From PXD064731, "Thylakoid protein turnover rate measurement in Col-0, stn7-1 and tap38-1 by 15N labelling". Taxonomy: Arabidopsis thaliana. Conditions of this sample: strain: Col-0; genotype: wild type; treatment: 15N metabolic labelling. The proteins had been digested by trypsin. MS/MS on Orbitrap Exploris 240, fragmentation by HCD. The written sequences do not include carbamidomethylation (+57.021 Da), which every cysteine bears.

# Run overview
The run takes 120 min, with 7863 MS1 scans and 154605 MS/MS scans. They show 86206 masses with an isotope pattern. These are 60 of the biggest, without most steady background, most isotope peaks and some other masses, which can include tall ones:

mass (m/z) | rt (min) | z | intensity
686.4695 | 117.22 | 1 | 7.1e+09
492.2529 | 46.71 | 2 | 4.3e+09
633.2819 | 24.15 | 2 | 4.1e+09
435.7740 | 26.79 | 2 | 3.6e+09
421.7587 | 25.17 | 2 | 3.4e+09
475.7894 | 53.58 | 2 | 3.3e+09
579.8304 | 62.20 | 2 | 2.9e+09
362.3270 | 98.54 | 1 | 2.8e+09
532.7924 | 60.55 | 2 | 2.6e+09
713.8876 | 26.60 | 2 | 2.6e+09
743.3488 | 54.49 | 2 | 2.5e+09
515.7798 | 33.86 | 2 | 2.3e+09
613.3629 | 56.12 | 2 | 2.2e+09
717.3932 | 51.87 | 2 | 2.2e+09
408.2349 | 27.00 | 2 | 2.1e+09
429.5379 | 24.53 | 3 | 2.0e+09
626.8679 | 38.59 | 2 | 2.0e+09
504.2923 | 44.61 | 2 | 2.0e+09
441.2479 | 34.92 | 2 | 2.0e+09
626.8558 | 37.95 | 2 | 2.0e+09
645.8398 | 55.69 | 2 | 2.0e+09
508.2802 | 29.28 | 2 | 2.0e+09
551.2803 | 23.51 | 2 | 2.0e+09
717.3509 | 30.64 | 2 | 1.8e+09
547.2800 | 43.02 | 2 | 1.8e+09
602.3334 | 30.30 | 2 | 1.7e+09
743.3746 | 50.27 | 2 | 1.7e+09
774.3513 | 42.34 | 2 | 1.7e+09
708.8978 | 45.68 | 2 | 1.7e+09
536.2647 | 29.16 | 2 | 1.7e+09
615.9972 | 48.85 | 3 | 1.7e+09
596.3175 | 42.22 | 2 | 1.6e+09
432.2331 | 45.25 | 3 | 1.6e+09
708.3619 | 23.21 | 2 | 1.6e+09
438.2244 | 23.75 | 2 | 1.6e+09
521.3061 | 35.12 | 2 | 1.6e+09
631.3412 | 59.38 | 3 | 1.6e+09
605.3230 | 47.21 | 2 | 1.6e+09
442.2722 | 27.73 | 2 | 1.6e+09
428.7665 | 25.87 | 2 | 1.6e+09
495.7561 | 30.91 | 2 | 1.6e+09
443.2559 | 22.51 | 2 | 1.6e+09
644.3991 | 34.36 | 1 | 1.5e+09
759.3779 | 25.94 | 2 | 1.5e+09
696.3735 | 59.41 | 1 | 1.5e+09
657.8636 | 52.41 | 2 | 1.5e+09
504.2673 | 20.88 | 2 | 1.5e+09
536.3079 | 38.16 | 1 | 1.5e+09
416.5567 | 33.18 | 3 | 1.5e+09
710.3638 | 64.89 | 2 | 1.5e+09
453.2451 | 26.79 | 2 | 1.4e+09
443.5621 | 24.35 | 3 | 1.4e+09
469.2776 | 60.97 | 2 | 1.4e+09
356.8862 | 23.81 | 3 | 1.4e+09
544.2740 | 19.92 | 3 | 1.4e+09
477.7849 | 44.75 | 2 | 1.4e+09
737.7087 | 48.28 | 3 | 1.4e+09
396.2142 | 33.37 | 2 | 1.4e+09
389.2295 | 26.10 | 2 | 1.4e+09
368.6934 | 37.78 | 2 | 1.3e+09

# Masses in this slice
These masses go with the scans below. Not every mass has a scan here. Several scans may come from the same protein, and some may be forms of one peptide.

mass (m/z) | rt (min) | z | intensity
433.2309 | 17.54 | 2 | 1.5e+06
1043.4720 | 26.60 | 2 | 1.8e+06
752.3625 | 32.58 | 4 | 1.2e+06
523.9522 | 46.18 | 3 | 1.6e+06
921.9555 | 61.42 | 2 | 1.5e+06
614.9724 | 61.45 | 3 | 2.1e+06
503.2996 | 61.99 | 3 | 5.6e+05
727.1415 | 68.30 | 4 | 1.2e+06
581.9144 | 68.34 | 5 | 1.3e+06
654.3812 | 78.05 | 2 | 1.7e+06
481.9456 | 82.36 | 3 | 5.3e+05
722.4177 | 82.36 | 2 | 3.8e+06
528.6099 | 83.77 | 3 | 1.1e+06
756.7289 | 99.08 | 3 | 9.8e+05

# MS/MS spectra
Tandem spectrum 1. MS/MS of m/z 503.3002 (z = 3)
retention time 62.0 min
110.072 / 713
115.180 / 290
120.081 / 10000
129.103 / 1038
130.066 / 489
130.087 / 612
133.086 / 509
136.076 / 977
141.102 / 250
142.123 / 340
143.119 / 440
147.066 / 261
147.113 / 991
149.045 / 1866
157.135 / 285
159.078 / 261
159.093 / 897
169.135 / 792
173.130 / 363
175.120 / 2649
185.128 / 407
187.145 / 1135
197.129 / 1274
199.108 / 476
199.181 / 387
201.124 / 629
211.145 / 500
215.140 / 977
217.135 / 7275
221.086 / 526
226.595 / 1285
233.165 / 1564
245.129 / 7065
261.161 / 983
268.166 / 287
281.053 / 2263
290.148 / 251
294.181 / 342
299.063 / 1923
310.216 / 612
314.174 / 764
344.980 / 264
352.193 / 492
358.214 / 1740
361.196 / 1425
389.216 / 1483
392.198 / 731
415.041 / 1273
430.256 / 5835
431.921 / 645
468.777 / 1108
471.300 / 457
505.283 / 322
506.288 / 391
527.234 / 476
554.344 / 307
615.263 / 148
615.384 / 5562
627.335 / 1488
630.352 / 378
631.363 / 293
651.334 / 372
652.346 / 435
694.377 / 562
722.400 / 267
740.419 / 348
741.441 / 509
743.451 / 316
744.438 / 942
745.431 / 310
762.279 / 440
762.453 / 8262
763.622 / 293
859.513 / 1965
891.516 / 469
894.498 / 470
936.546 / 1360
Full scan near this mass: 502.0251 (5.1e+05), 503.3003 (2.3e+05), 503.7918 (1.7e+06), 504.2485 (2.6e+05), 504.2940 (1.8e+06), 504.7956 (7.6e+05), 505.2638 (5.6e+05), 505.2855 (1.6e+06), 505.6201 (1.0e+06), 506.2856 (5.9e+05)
Annotated peaks: y1+ +R at 175.120 | y5+ at 627.335 | y5++ at 314.174 | y6+ +L at 740.419 | y8+ +PV at 936.546 | y8++ at 468.777 | y11+++ +PFL at 431.921 | b2+ +LT at 215.140 | b2-H2O+ at 197.129 | b3-H2O+ at 294.181 | a2+ at 187.145 | int(LPV) at 310.216 | int(PFL) at 358.214 | imm. H at 110.072 | imm. F at 120.081
Call: LTPFLPVLPHAFR (55%)
Another precursor seems to contribute: FPFLLVDR (2+), giving b2+ at 245.129 | y2+ at 290.148 | y3+ at 389.216 | b3+ at 392.198 | b4+ at 505.283 | y5+ at 615.384 | y6+ at 762.453

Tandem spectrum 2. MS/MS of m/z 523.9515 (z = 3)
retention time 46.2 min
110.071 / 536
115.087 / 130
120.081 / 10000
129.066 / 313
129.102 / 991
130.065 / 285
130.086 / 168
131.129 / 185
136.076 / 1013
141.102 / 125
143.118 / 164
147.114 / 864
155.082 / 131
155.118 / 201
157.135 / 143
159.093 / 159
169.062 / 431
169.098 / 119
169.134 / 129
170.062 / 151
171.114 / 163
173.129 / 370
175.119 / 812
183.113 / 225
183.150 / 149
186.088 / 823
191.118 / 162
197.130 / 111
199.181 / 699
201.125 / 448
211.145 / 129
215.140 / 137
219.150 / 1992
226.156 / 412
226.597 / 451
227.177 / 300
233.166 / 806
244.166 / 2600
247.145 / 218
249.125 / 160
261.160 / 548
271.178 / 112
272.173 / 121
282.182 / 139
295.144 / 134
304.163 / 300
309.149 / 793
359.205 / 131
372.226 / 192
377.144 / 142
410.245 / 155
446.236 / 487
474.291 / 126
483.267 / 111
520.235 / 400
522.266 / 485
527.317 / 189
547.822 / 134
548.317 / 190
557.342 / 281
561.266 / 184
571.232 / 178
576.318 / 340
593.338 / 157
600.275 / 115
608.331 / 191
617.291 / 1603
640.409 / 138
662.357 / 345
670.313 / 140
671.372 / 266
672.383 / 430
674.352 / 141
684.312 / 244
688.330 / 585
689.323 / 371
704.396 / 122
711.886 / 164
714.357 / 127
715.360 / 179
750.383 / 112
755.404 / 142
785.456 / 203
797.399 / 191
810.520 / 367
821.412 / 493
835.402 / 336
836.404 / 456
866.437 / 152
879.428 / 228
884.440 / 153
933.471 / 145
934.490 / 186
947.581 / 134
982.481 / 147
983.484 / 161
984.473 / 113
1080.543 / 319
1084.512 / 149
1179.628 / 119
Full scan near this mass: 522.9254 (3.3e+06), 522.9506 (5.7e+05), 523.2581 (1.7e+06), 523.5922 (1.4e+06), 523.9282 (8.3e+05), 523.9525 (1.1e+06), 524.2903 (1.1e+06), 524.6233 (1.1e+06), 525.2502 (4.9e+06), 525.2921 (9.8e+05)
Annotated peaks: y1+ +K at 147.114 | y2+ +P at 244.166 | y5+ +SPV at 527.317 | y6+ +I at 640.409 | y8+ +GL at 810.520 | y9+ +H at 947.581 | y9++ at 474.291 | y10++ +F at 547.822 | y12++ +ND at 662.357 | y13++ +V at 711.886 | b2+ +FV at 247.145 | b9++ at 522.266 | y1-H2O+ at 129.102 | y1-NH3+ at 130.086 | y2-H2O+ at 226.156 | a2+ at 219.150 | int(GL-CO) at 143.118 | int(PV-CO) at 169.134 | int(GL) at 171.114 | int(IS-CO) at 173.129 | int(IS-H2O) at 183.113 | int(PV) at 197.130 | int(LI-CO) at 199.181 | int(IS) at 201.125 | int(LI) at 227.177 | int(NDF) at 377.144 | imm. H at 110.071 | imm. F at 120.081
Call: FVNDFHGLISPVPK (99%)

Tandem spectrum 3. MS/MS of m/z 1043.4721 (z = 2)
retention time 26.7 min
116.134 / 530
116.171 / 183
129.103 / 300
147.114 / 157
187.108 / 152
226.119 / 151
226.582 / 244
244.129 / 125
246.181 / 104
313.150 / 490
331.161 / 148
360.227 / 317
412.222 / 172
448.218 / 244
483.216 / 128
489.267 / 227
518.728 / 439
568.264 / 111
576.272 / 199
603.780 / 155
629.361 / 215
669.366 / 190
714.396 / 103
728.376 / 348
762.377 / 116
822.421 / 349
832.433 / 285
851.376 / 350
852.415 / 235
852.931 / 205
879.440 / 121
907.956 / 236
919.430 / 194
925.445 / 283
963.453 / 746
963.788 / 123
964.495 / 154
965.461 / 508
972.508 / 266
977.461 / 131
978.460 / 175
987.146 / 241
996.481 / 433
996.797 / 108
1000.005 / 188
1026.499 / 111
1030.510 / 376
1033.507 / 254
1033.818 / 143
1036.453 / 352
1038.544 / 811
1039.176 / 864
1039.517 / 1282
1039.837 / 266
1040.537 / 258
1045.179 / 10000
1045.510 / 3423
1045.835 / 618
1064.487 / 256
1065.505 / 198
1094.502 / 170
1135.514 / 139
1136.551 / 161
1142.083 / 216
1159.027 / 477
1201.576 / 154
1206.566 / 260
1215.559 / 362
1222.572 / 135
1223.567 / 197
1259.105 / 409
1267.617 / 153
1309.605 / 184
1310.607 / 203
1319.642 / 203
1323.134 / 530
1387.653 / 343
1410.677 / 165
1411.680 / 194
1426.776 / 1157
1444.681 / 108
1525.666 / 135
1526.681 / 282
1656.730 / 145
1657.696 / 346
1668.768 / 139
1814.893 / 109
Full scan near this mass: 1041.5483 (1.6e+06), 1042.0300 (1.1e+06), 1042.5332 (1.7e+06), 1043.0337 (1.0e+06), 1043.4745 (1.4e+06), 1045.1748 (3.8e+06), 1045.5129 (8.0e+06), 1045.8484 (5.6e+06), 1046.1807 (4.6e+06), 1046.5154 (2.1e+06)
Annotated peaks: y4+ at 448.218 | y5+ +Q at 576.272 | y7+ +SV at 762.377 | y9+ +SQ at 977.461 | y10+ +S at 1064.487 | y11+ +A at 1135.514 | y11++ at 568.264 | y12+ +S at 1222.572 | y13+ +S at 1309.605 | y15+ +DT at 1525.666 | y16+ +M at 1656.730 | b3+ +SGV at 244.129 | b4+ +S at 331.161 | b3-H2O+ at 226.119 | b4-H2O+ at 313.150 | b5-H2O+ at 412.222 | y12+ M+1 at 1223.567 | y13+ M+1 at 1310.607
Call: SGVSVMDTSSASSQSVQGSER (90%)

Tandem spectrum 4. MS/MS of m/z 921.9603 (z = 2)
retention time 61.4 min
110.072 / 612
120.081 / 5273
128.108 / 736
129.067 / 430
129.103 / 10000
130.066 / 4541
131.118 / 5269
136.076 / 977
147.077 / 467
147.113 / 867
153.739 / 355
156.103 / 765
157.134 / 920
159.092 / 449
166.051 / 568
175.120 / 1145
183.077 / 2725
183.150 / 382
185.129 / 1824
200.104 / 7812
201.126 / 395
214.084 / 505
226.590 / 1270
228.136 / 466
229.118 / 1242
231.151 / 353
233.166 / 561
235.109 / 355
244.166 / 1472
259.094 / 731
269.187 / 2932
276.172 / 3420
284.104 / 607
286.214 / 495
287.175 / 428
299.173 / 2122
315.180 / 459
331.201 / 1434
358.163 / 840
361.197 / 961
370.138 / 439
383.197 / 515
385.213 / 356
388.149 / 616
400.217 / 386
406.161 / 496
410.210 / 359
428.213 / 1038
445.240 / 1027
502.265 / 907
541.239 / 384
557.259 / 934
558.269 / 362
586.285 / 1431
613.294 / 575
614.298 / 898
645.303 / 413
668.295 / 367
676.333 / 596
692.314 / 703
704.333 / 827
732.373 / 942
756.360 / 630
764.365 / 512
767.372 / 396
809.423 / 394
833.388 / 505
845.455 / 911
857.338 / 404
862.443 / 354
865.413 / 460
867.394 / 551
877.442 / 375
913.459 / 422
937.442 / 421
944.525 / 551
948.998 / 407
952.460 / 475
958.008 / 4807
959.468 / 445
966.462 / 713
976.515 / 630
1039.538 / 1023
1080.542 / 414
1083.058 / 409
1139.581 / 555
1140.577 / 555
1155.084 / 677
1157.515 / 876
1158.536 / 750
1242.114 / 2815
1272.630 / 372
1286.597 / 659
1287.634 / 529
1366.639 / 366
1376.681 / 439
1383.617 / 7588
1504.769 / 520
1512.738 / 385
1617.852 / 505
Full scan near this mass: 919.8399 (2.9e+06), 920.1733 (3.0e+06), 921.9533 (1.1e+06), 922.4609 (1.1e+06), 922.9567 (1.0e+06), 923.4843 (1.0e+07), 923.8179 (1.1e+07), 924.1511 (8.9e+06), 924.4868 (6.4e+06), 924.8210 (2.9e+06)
Annotated peaks: y1+ +R at 175.120 | y2+ +W at 361.197 | y4+ +WE at 676.333 | y6+ +NF at 937.442 | y8+ +GY at 1157.515 | y10+ +PE at 1383.617 | y10++ at 692.314 | y11++ +K at 756.360 | y13++ +AF at 865.413 | b2+ +LA at 185.129 | a2+ at 157.134 | imm. F at 120.081 | imm. Y at 136.076 | imm. W at 159.092
Call: LAFKPEGYNFWEWR (99%)

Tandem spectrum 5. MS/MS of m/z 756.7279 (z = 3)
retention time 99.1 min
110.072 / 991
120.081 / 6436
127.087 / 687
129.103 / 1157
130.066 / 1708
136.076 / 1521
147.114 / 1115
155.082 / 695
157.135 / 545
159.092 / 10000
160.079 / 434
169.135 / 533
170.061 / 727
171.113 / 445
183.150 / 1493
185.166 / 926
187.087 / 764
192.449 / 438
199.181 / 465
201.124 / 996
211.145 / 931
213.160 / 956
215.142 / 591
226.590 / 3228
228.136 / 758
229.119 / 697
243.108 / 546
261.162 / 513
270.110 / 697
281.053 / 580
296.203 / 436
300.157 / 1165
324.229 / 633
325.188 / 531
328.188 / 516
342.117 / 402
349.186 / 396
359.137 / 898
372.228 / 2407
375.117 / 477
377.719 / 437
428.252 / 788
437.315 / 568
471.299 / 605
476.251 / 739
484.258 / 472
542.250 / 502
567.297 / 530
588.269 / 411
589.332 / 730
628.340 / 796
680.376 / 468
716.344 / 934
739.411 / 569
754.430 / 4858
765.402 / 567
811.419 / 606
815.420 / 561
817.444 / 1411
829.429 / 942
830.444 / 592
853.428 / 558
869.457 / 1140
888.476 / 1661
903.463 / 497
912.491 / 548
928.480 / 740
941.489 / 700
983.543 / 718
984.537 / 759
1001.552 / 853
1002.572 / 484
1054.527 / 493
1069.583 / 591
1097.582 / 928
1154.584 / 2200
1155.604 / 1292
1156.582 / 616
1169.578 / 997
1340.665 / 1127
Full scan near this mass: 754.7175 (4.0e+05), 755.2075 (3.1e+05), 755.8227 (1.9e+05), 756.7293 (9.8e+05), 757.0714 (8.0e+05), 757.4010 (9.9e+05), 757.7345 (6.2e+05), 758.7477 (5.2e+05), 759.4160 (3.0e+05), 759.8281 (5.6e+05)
Annotated peaks: y1+ +K at 147.114 | y4+ +GPA at 372.228 | y5+ +V at 471.299 | y7+ +PW at 754.430 | y7++ at 377.719 | y8+ +D at 869.457 | y10+ +DL at 1097.582 | y11+ +G at 1154.584 | y12+ +W at 1340.665 | b6+ at 716.344 | b7+ +L at 829.429 | y1-H2O+ at 129.103 | y2-NH3+ at 201.124 | b3-H2O+ at 375.117 | b7-H2O+ at 811.419 | int(PLL) at 324.229 | int(VGPA) at 325.188 | int(WGD) at 359.137 | int(PLLL) at 437.315 | imm. W at 159.092
Call: MTCPLLLVWGDLDPWVGPAK (99%)
Another precursor seems to contribute: VLDSNVNQALDVLADILQNSK (3+), giving b2+ at 213.160 | b3+ at 328.188 | y4+ at 476.251 | y5+ at 589.332 | y7+ at 817.444

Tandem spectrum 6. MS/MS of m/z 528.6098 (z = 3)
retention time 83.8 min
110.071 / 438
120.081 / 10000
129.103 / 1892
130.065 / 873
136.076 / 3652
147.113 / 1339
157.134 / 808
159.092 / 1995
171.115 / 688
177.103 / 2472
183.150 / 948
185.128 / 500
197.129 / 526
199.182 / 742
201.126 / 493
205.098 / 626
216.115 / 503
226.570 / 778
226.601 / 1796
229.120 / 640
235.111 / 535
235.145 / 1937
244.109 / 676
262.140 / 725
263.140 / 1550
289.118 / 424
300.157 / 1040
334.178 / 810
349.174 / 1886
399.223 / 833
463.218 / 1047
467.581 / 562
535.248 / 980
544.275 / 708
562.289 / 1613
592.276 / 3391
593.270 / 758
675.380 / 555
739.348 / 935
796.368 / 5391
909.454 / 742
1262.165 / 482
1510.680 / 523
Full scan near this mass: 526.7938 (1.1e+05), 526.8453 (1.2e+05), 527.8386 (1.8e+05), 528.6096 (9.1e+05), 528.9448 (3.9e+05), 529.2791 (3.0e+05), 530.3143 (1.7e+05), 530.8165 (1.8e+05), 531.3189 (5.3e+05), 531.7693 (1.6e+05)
Annotated peaks: y1+ +K at 147.113 | y2+ +D at 262.140 | y3+ +S at 349.174 | y4+ +W at 535.248 | y5+ +G at 592.276 | y6+ +F at 739.348 | y7+ +G at 796.368 | y8+ +L at 909.454 | b2+ +VY at 263.140 | b3+ +A at 334.178 | b5+ +LD at 562.289 | b6+ +L at 675.380 | y1-H2O+ at 129.103 | b5-H2O+ at 544.275 | a2+ at 235.145 | int(AL-CO) at 157.134 | int(LG) at 171.115 | int(GF-CO) at 177.103 | int(AL) at 185.128 | int(LD-CO) at 201.126 | int(GF) at 205.098 | int(GW-CO) at 216.115 | int(LD) at 229.120 | int(YA) at 235.111 | int(GW) at 244.109 | int(ALD) at 300.157 | int(YALD) at 463.218 | imm. F at 120.081 | imm. Y at 136.076 | imm. W at 159.092
Call: VYALDLLGFGWSDK (99%)

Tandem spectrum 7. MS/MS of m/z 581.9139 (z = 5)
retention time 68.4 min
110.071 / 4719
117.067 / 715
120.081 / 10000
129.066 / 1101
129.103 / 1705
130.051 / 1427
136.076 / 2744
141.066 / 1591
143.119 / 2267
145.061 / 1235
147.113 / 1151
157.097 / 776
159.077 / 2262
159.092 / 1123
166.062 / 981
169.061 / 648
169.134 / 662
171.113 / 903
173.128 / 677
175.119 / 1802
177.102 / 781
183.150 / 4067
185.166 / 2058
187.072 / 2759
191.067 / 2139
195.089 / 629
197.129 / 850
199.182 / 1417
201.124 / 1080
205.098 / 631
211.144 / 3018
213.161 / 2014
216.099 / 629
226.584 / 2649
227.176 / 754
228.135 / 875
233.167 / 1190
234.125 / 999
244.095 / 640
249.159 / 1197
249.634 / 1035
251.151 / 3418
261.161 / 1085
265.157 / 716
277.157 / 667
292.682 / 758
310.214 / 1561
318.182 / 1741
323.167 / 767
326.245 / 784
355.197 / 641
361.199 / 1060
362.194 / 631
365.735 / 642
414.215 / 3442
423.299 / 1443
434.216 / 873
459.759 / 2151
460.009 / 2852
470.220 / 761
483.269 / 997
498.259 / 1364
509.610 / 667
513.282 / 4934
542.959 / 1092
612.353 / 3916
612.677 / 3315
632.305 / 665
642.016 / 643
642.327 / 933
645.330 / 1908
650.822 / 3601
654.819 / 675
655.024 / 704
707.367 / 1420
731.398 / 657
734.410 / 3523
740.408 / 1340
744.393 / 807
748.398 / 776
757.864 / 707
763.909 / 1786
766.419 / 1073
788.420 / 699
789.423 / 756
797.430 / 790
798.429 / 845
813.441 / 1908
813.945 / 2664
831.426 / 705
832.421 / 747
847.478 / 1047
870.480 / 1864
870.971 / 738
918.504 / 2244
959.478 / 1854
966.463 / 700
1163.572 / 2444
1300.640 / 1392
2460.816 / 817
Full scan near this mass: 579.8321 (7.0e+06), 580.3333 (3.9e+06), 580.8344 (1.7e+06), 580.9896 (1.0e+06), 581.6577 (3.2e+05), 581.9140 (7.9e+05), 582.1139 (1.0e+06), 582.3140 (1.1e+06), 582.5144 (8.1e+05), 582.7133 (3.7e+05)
Annotated peaks: y1+ +R at 175.119 | y2+ +W at 361.199 | y3+ +H at 498.259 | y3++ at 249.634 | y4+ +F at 645.330 | y4++ at 323.167 | y5+ +V at 744.393 | y6+ +S at 831.426 | y8+ +GA at 959.478 | y10+ +GF at 1163.572 | y11+ +H at 1300.640 | y11++ at 650.822 | y11+++ at 434.216 | y12++ +I at 707.367 | y13++ +L at 763.909 | y13+++ at 509.610 | y14++ +V at 813.441 | y16++ +PL at 918.504 | y16+++ at 612.677 | y22+++ at 798.429 | b2+ +IH at 251.151 | b3+ +Y at 414.215 | b4+ +V at 513.282 | b5+ +V at 612.353 | b6+ +Q at 740.408 | b7+ +G at 797.430 | b6-NH3++ at 362.194 | b9-NH3+ at 966.463 | int(GS-CO) at 117.067 | int(GA) at 129.066 | int(AS-H2O) at 141.066 | int(GS) at 145.061 | int(AS) at 159.077 | int(GE-H2O) at 169.061 | int(GF-CO) at 177.102 | int(PL-CO) at 183.150 | int(LV-CO) at 185.166 | int(GE) at 187.072 | int(HG) at 195.089 | int(LI-CO) at 199.182 | int(GF) at 205.098 | int(PL) at 211.144 | int(LV) at 213.161 | int(GAS) at 216.099 | int(LI) at 227.176 | int(VQ) at 228.135 | int(GEG) at 244.095 | int(PLV) at 310.214 | int(LVL) at 326.245 | int(GSPL) at 355.197 | int(PLVL) at 423.299 | imm. H at 110.071 | imm. F at 120.081 | imm. Y at 136.076 | imm. W at 159.092 | y14++ M+1 at 813.945
Call: IHYVVQGEGSPLVLIHGFGASVFHWR (99%)

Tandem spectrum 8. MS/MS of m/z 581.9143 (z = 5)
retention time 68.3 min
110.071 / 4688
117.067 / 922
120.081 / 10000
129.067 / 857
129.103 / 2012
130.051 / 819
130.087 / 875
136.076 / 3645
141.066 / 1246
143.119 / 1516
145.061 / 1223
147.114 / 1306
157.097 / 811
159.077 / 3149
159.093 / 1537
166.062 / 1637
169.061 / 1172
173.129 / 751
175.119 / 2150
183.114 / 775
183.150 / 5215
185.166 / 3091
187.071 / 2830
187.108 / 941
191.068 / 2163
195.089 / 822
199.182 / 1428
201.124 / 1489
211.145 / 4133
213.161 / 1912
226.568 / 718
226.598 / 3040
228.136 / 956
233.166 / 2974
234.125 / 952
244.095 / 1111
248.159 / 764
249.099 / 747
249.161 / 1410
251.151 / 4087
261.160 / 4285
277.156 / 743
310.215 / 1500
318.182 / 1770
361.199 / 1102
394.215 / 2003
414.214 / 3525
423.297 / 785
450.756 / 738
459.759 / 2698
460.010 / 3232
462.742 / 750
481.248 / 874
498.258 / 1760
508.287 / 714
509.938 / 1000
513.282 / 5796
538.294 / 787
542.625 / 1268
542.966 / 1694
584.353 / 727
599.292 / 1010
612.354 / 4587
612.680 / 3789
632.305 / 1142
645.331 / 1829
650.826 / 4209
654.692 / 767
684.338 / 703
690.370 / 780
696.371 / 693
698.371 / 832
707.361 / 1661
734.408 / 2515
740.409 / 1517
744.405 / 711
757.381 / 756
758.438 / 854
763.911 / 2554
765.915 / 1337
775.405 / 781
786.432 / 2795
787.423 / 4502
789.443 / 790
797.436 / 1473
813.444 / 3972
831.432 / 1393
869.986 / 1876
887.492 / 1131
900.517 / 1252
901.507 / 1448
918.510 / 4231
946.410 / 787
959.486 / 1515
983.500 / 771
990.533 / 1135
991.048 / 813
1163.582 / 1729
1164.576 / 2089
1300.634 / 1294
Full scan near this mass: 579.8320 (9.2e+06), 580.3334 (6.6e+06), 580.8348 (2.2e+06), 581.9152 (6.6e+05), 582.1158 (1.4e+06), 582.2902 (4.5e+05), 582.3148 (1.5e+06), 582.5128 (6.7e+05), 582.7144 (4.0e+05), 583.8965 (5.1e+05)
The same precursor as scan 7 and at about the same time. The peaks in common include scan 7's y10+, y11+, y11++, y12++, y13++, y14++, y16++ and y16+++.
Annotated peaks: y1+ +R at 175.119 | y2+ +W at 361.199 | y3+ +H at 498.258 | y4+ +F at 645.331 | y5+ +V at 744.405 | y6+ +S at 831.432 | y8+ +GA at 959.486 | y10+ +GF at 1163.582 | y11+ +H at 1300.634 | y11++ at 650.826 | y12++ +I at 707.361 | y13++ +L at 763.911 | y14++ +V at 813.444 | y14+++ at 542.625 | y15++ +L at 869.986 | y16++ +P at 918.510 | y16+++ at 612.680 | y18++ +GS at 990.533 | b2+ +IH at 251.151 | b3+ +Y at 414.214 | b4+ +V at 513.282 | b5+ +V at 612.354 | b6+ +Q at 740.409 | b7+ +G at 797.436 | b9+ +EG at 983.500 | b13++ at 690.370 | y12-H2O++ at 698.371 | int(GS-CO) at 117.067 | int(GA) at 129.067 | int(AS-H2O) at 141.066 | int(GS) at 145.061 | int(AS) at 159.077 | int(GE-H2O) at 169.061 | int(PL-CO) at 183.150 | int(LV-CO) at 185.166 | int(GE) at 187.071 | int(SV) at 187.108 | int(HG) at 195.089 | int(PL) at 211.145 | int(LV) at 213.161 | int(VQ) at 228.136 | int(GEG) at 244.095 | int(PLV) at 310.215 | int(PLVL) at 423.297 | imm. H at 110.071 | imm. F at 120.081 | imm. Y at 136.076 | imm. W at 159.093 | y10+ M+1 at 1164.576
Call: IHYVVQGEGSPLVLIHGFGASVFHWR (99%)

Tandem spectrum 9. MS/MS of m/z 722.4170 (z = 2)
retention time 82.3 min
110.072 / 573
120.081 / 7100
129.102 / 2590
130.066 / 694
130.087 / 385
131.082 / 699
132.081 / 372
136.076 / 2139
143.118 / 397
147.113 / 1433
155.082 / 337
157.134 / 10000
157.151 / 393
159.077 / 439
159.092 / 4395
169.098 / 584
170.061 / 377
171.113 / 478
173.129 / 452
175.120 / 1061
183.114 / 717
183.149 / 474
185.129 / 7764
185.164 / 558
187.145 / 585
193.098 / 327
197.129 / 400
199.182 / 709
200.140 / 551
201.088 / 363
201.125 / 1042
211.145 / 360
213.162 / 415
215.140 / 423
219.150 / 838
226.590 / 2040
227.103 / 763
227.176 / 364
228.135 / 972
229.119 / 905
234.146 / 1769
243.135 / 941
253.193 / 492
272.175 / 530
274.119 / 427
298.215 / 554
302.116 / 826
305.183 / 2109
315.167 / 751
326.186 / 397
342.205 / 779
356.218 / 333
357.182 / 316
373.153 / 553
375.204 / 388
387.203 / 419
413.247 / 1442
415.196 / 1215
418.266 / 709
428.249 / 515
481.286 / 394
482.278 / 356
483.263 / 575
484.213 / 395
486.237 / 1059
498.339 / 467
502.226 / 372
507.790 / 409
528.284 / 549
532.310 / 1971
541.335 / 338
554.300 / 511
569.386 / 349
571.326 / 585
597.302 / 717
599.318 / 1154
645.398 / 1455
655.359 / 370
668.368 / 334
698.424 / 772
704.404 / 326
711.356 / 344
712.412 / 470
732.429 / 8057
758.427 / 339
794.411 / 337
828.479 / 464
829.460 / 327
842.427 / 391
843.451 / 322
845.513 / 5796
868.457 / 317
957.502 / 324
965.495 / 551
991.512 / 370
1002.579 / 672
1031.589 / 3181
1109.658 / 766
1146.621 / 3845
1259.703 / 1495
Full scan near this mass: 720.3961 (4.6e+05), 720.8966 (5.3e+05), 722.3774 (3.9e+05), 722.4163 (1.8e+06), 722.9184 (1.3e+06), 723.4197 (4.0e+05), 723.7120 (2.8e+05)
Annotated peaks: y1+ +K at 147.113 | y2+ +S at 234.146 | y3+ +A at 305.183 | y4+ +I at 418.266 | y5+ +N at 532.310 | y6+ +I at 645.398 | y7+ +S at 732.429 | y8+ +L at 845.513 | y9+ +W at 1031.589 | y10+ +D at 1146.621 | y11+ +L at 1259.703 | b2+ +AL at 185.129 | b3+ +L at 298.215 | b4+ +D at 413.247 | b5+ +W at 599.318 | b6+ +L at 712.412 | y1-H2O+ at 129.102 | y1-NH3+ at 130.087 | y8-NH3+ at 828.479 | y9-NH3++ at 507.790 | a2+ at 157.134 | a5+ at 571.326 | int(AS-CO) at 131.082 | int(AS) at 159.077 | int(LS-CO) at 173.129 | int(LS-H2O) at 183.114 | int(LL-CO) at 199.182 | int(IN-CO) at 200.140 | int(LS) at 201.125 | int(LL) at 227.176 | int(IN) at 228.135 | int(LD) at 229.119 | int(DW-CO) at 274.119 | int(DW) at 302.116 | int(SIN) at 315.167 | int(LLD) at 342.205 | int(WLS) at 387.203 | int(LDW) at 415.196 | int(LSIN) at 428.249 | int(LLDW) at 528.284 | imm. W at 159.092
Call: ALLDWLSINIASK (99%)

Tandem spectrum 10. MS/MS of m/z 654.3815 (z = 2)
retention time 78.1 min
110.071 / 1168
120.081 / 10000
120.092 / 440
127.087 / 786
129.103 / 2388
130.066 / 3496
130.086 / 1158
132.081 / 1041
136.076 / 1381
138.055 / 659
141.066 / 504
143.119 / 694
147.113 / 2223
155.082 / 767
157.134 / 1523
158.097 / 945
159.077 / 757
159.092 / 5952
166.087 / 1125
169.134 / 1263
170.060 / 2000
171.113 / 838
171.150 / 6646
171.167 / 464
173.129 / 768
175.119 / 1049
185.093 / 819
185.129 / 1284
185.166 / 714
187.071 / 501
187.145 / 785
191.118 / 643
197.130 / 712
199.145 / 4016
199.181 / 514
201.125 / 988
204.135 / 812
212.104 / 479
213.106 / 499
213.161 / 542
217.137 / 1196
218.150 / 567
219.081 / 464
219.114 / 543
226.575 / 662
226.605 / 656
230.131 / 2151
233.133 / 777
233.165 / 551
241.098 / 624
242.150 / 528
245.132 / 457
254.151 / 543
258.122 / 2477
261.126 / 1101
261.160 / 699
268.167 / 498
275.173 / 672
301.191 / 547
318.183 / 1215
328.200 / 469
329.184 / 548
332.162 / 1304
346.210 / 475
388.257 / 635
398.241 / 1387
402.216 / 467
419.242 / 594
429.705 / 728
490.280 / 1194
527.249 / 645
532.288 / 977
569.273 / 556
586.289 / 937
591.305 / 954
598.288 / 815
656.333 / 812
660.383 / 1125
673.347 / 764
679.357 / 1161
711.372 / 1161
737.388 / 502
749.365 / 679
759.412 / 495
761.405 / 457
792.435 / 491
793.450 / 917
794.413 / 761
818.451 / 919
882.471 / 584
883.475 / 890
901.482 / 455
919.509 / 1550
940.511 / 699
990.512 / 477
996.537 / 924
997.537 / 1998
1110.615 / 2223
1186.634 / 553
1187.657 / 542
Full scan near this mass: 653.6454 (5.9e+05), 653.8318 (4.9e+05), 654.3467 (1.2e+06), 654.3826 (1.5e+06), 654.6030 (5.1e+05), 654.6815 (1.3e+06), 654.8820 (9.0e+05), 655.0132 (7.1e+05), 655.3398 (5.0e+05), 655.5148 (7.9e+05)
Annotated peaks: y1+ +K at 147.113 | y2+ +A at 218.150 | y3+ +Q at 346.210 | y4+ +W at 532.288 | y5+ +F at 679.357 | y6+ +L at 792.435 | y8+ +GF at 996.537 | b2+ +VV at 199.145 | y1-H2O+ at 129.103 | y1-NH3+ at 130.086 | y2-NH3+ at 201.125 | y3-H2O+ at 328.200 | y3-NH3+ at 329.184 | a2+ at 171.150 | int(LGF) at 318.183 | imm. F at 120.081 | imm. W at 159.092
Call: VVLGFLFWQAK (99%)

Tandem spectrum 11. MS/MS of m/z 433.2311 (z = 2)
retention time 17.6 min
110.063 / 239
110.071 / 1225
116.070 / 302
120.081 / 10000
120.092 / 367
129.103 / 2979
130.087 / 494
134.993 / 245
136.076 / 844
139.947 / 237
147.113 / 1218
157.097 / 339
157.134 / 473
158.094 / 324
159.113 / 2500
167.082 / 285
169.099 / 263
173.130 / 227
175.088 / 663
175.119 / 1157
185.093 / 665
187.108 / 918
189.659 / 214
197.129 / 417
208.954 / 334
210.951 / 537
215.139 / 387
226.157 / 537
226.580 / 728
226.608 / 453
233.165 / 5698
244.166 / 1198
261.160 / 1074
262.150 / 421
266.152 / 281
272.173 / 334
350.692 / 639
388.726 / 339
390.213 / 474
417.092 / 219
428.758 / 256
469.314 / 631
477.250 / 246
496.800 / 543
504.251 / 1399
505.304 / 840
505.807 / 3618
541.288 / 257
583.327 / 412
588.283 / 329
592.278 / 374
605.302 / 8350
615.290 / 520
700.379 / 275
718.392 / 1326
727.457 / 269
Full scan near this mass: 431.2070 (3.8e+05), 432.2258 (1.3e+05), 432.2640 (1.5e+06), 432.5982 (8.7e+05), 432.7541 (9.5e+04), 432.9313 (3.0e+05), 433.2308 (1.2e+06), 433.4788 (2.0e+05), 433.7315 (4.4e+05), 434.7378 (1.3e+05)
Annotated peaks: y1+ +R at 175.119 | y2+ +S at 262.150 | y3+ +Q at 390.213 | y4+ +N at 504.251 | y5+ +T at 605.302 | y6+ +L at 718.392 | b2+ +FL at 261.160 | y1-NH3+ at 158.094 | y5-NH3+ at 588.283 | y6-H2O+ at 700.379 | y6-H2O++ at 350.692 | a2+ at 233.165 | int(LT-H2O) at 197.129 | int(LT) at 215.139 | imm. F at 120.081
Call: FLTNQSR (99%)

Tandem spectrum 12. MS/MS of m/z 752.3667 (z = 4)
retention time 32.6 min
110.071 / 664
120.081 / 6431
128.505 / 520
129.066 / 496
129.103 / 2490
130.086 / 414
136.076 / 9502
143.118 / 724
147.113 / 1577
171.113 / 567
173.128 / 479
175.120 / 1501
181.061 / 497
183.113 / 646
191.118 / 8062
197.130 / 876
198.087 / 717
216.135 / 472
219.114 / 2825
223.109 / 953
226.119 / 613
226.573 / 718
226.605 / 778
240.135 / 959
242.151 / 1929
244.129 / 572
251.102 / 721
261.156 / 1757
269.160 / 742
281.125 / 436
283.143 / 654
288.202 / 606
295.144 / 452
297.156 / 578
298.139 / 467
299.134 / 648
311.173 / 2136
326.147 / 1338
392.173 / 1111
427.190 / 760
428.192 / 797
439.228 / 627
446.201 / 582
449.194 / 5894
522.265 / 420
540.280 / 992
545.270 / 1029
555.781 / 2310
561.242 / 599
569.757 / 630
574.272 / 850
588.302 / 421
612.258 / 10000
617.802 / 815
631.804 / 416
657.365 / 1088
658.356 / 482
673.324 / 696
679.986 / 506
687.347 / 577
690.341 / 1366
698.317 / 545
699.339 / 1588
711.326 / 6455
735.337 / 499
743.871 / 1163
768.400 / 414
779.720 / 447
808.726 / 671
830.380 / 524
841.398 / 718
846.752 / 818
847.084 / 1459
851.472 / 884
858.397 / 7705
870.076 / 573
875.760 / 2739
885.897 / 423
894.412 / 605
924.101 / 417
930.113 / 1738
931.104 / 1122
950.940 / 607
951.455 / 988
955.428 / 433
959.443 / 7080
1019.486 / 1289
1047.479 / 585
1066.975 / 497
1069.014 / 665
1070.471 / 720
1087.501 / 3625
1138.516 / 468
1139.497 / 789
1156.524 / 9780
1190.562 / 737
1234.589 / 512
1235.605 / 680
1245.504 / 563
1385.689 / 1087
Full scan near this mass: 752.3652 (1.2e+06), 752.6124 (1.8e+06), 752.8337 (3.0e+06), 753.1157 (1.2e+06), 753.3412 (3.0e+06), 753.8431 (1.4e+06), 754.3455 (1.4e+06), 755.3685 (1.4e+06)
Annotated peaks: y1+ +K at 147.113 | y2+ +N at 261.156 | y4++ +AV at 216.135 | y6+ +PE at 657.365 | y11+ at 1234.589 | y11++ at 617.802 | y15++ at 830.380 | y16++ +Q at 894.412 | y17++ +L at 950.940 | y18++ +H at 1019.486 | y18+++ at 679.986 | y19++ +V at 1069.014 | y21+++ +SL at 779.720 | y22+++ +S at 808.726 | y23+++ +N at 846.752 | y24+++ +S at 875.760 | y25+++ +Y at 930.113 | b2+ +AF at 219.114 | y1-H2O+ at 129.103 | y1-NH3+ at 130.086 | y2-NH3+ at 244.129 | y16-NH3++ at 885.897 | b9-H2O+ at 951.455 | a2+ at 191.118 | int(PEA) at 298.139 | imm. H at 110.071 | imm. F at 120.081 | imm. Y at 136.076 | y23+++ M+1 at 847.084
Call: AFYSNSSLVHLQAGHCPHDEVPEAVNK (99%)

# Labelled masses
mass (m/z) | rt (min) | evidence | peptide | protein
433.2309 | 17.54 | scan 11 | FLTNQSR | C7A10.830
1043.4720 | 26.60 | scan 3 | SGVSVMDTSSASSQSVQGSER | C7A10.830
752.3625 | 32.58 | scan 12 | AFYSNSSLVHLQAGHCPHDEVPEAVNK | C7A10.830
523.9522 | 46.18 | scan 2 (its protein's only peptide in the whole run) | FVNDFHGLISPVPK | PEX11E (rests on one peptide)
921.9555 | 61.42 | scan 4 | LAFKPEGYNFWEWR | C7A10.830
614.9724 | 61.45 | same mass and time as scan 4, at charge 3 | LAFKPEGYNFWEWR | C7A10.830
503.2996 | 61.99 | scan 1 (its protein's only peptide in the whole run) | LTPFLPVLPHAFR (uncertain) | At5g56140, if the peptide is right (rests on one peptide)
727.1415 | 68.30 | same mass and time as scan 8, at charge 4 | IHYVVQGEGSPLVLIHGFGASVFHWR | C7A10.830
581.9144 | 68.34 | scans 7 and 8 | IHYVVQGEGSPLVLIHGFGASVFHWR | C7A10.830
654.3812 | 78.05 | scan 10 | VVLGFLFWQAK | C7A10.830
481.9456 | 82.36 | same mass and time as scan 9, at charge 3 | ALLDWLSINIASK | C7A10.830
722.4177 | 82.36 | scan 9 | ALLDWLSINIASK | C7A10.830
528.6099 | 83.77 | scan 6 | VYALDLLGFGWSDK | C7A10.830
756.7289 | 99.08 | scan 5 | MTCPLLLVWGDLDPWVGPAK | C7A10.830

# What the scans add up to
- Scans 3, 4, 5, 6, 7, 8, 9, 10, 11 and 12: 9 peptides of Alpha/beta-Hydrolases superfamily protein (C7A10.830, O23227). These scans cover residues 53-87, 91-116, 128-141, 232-242, 289-295, 305-324 and 330-369 of its 378 residues.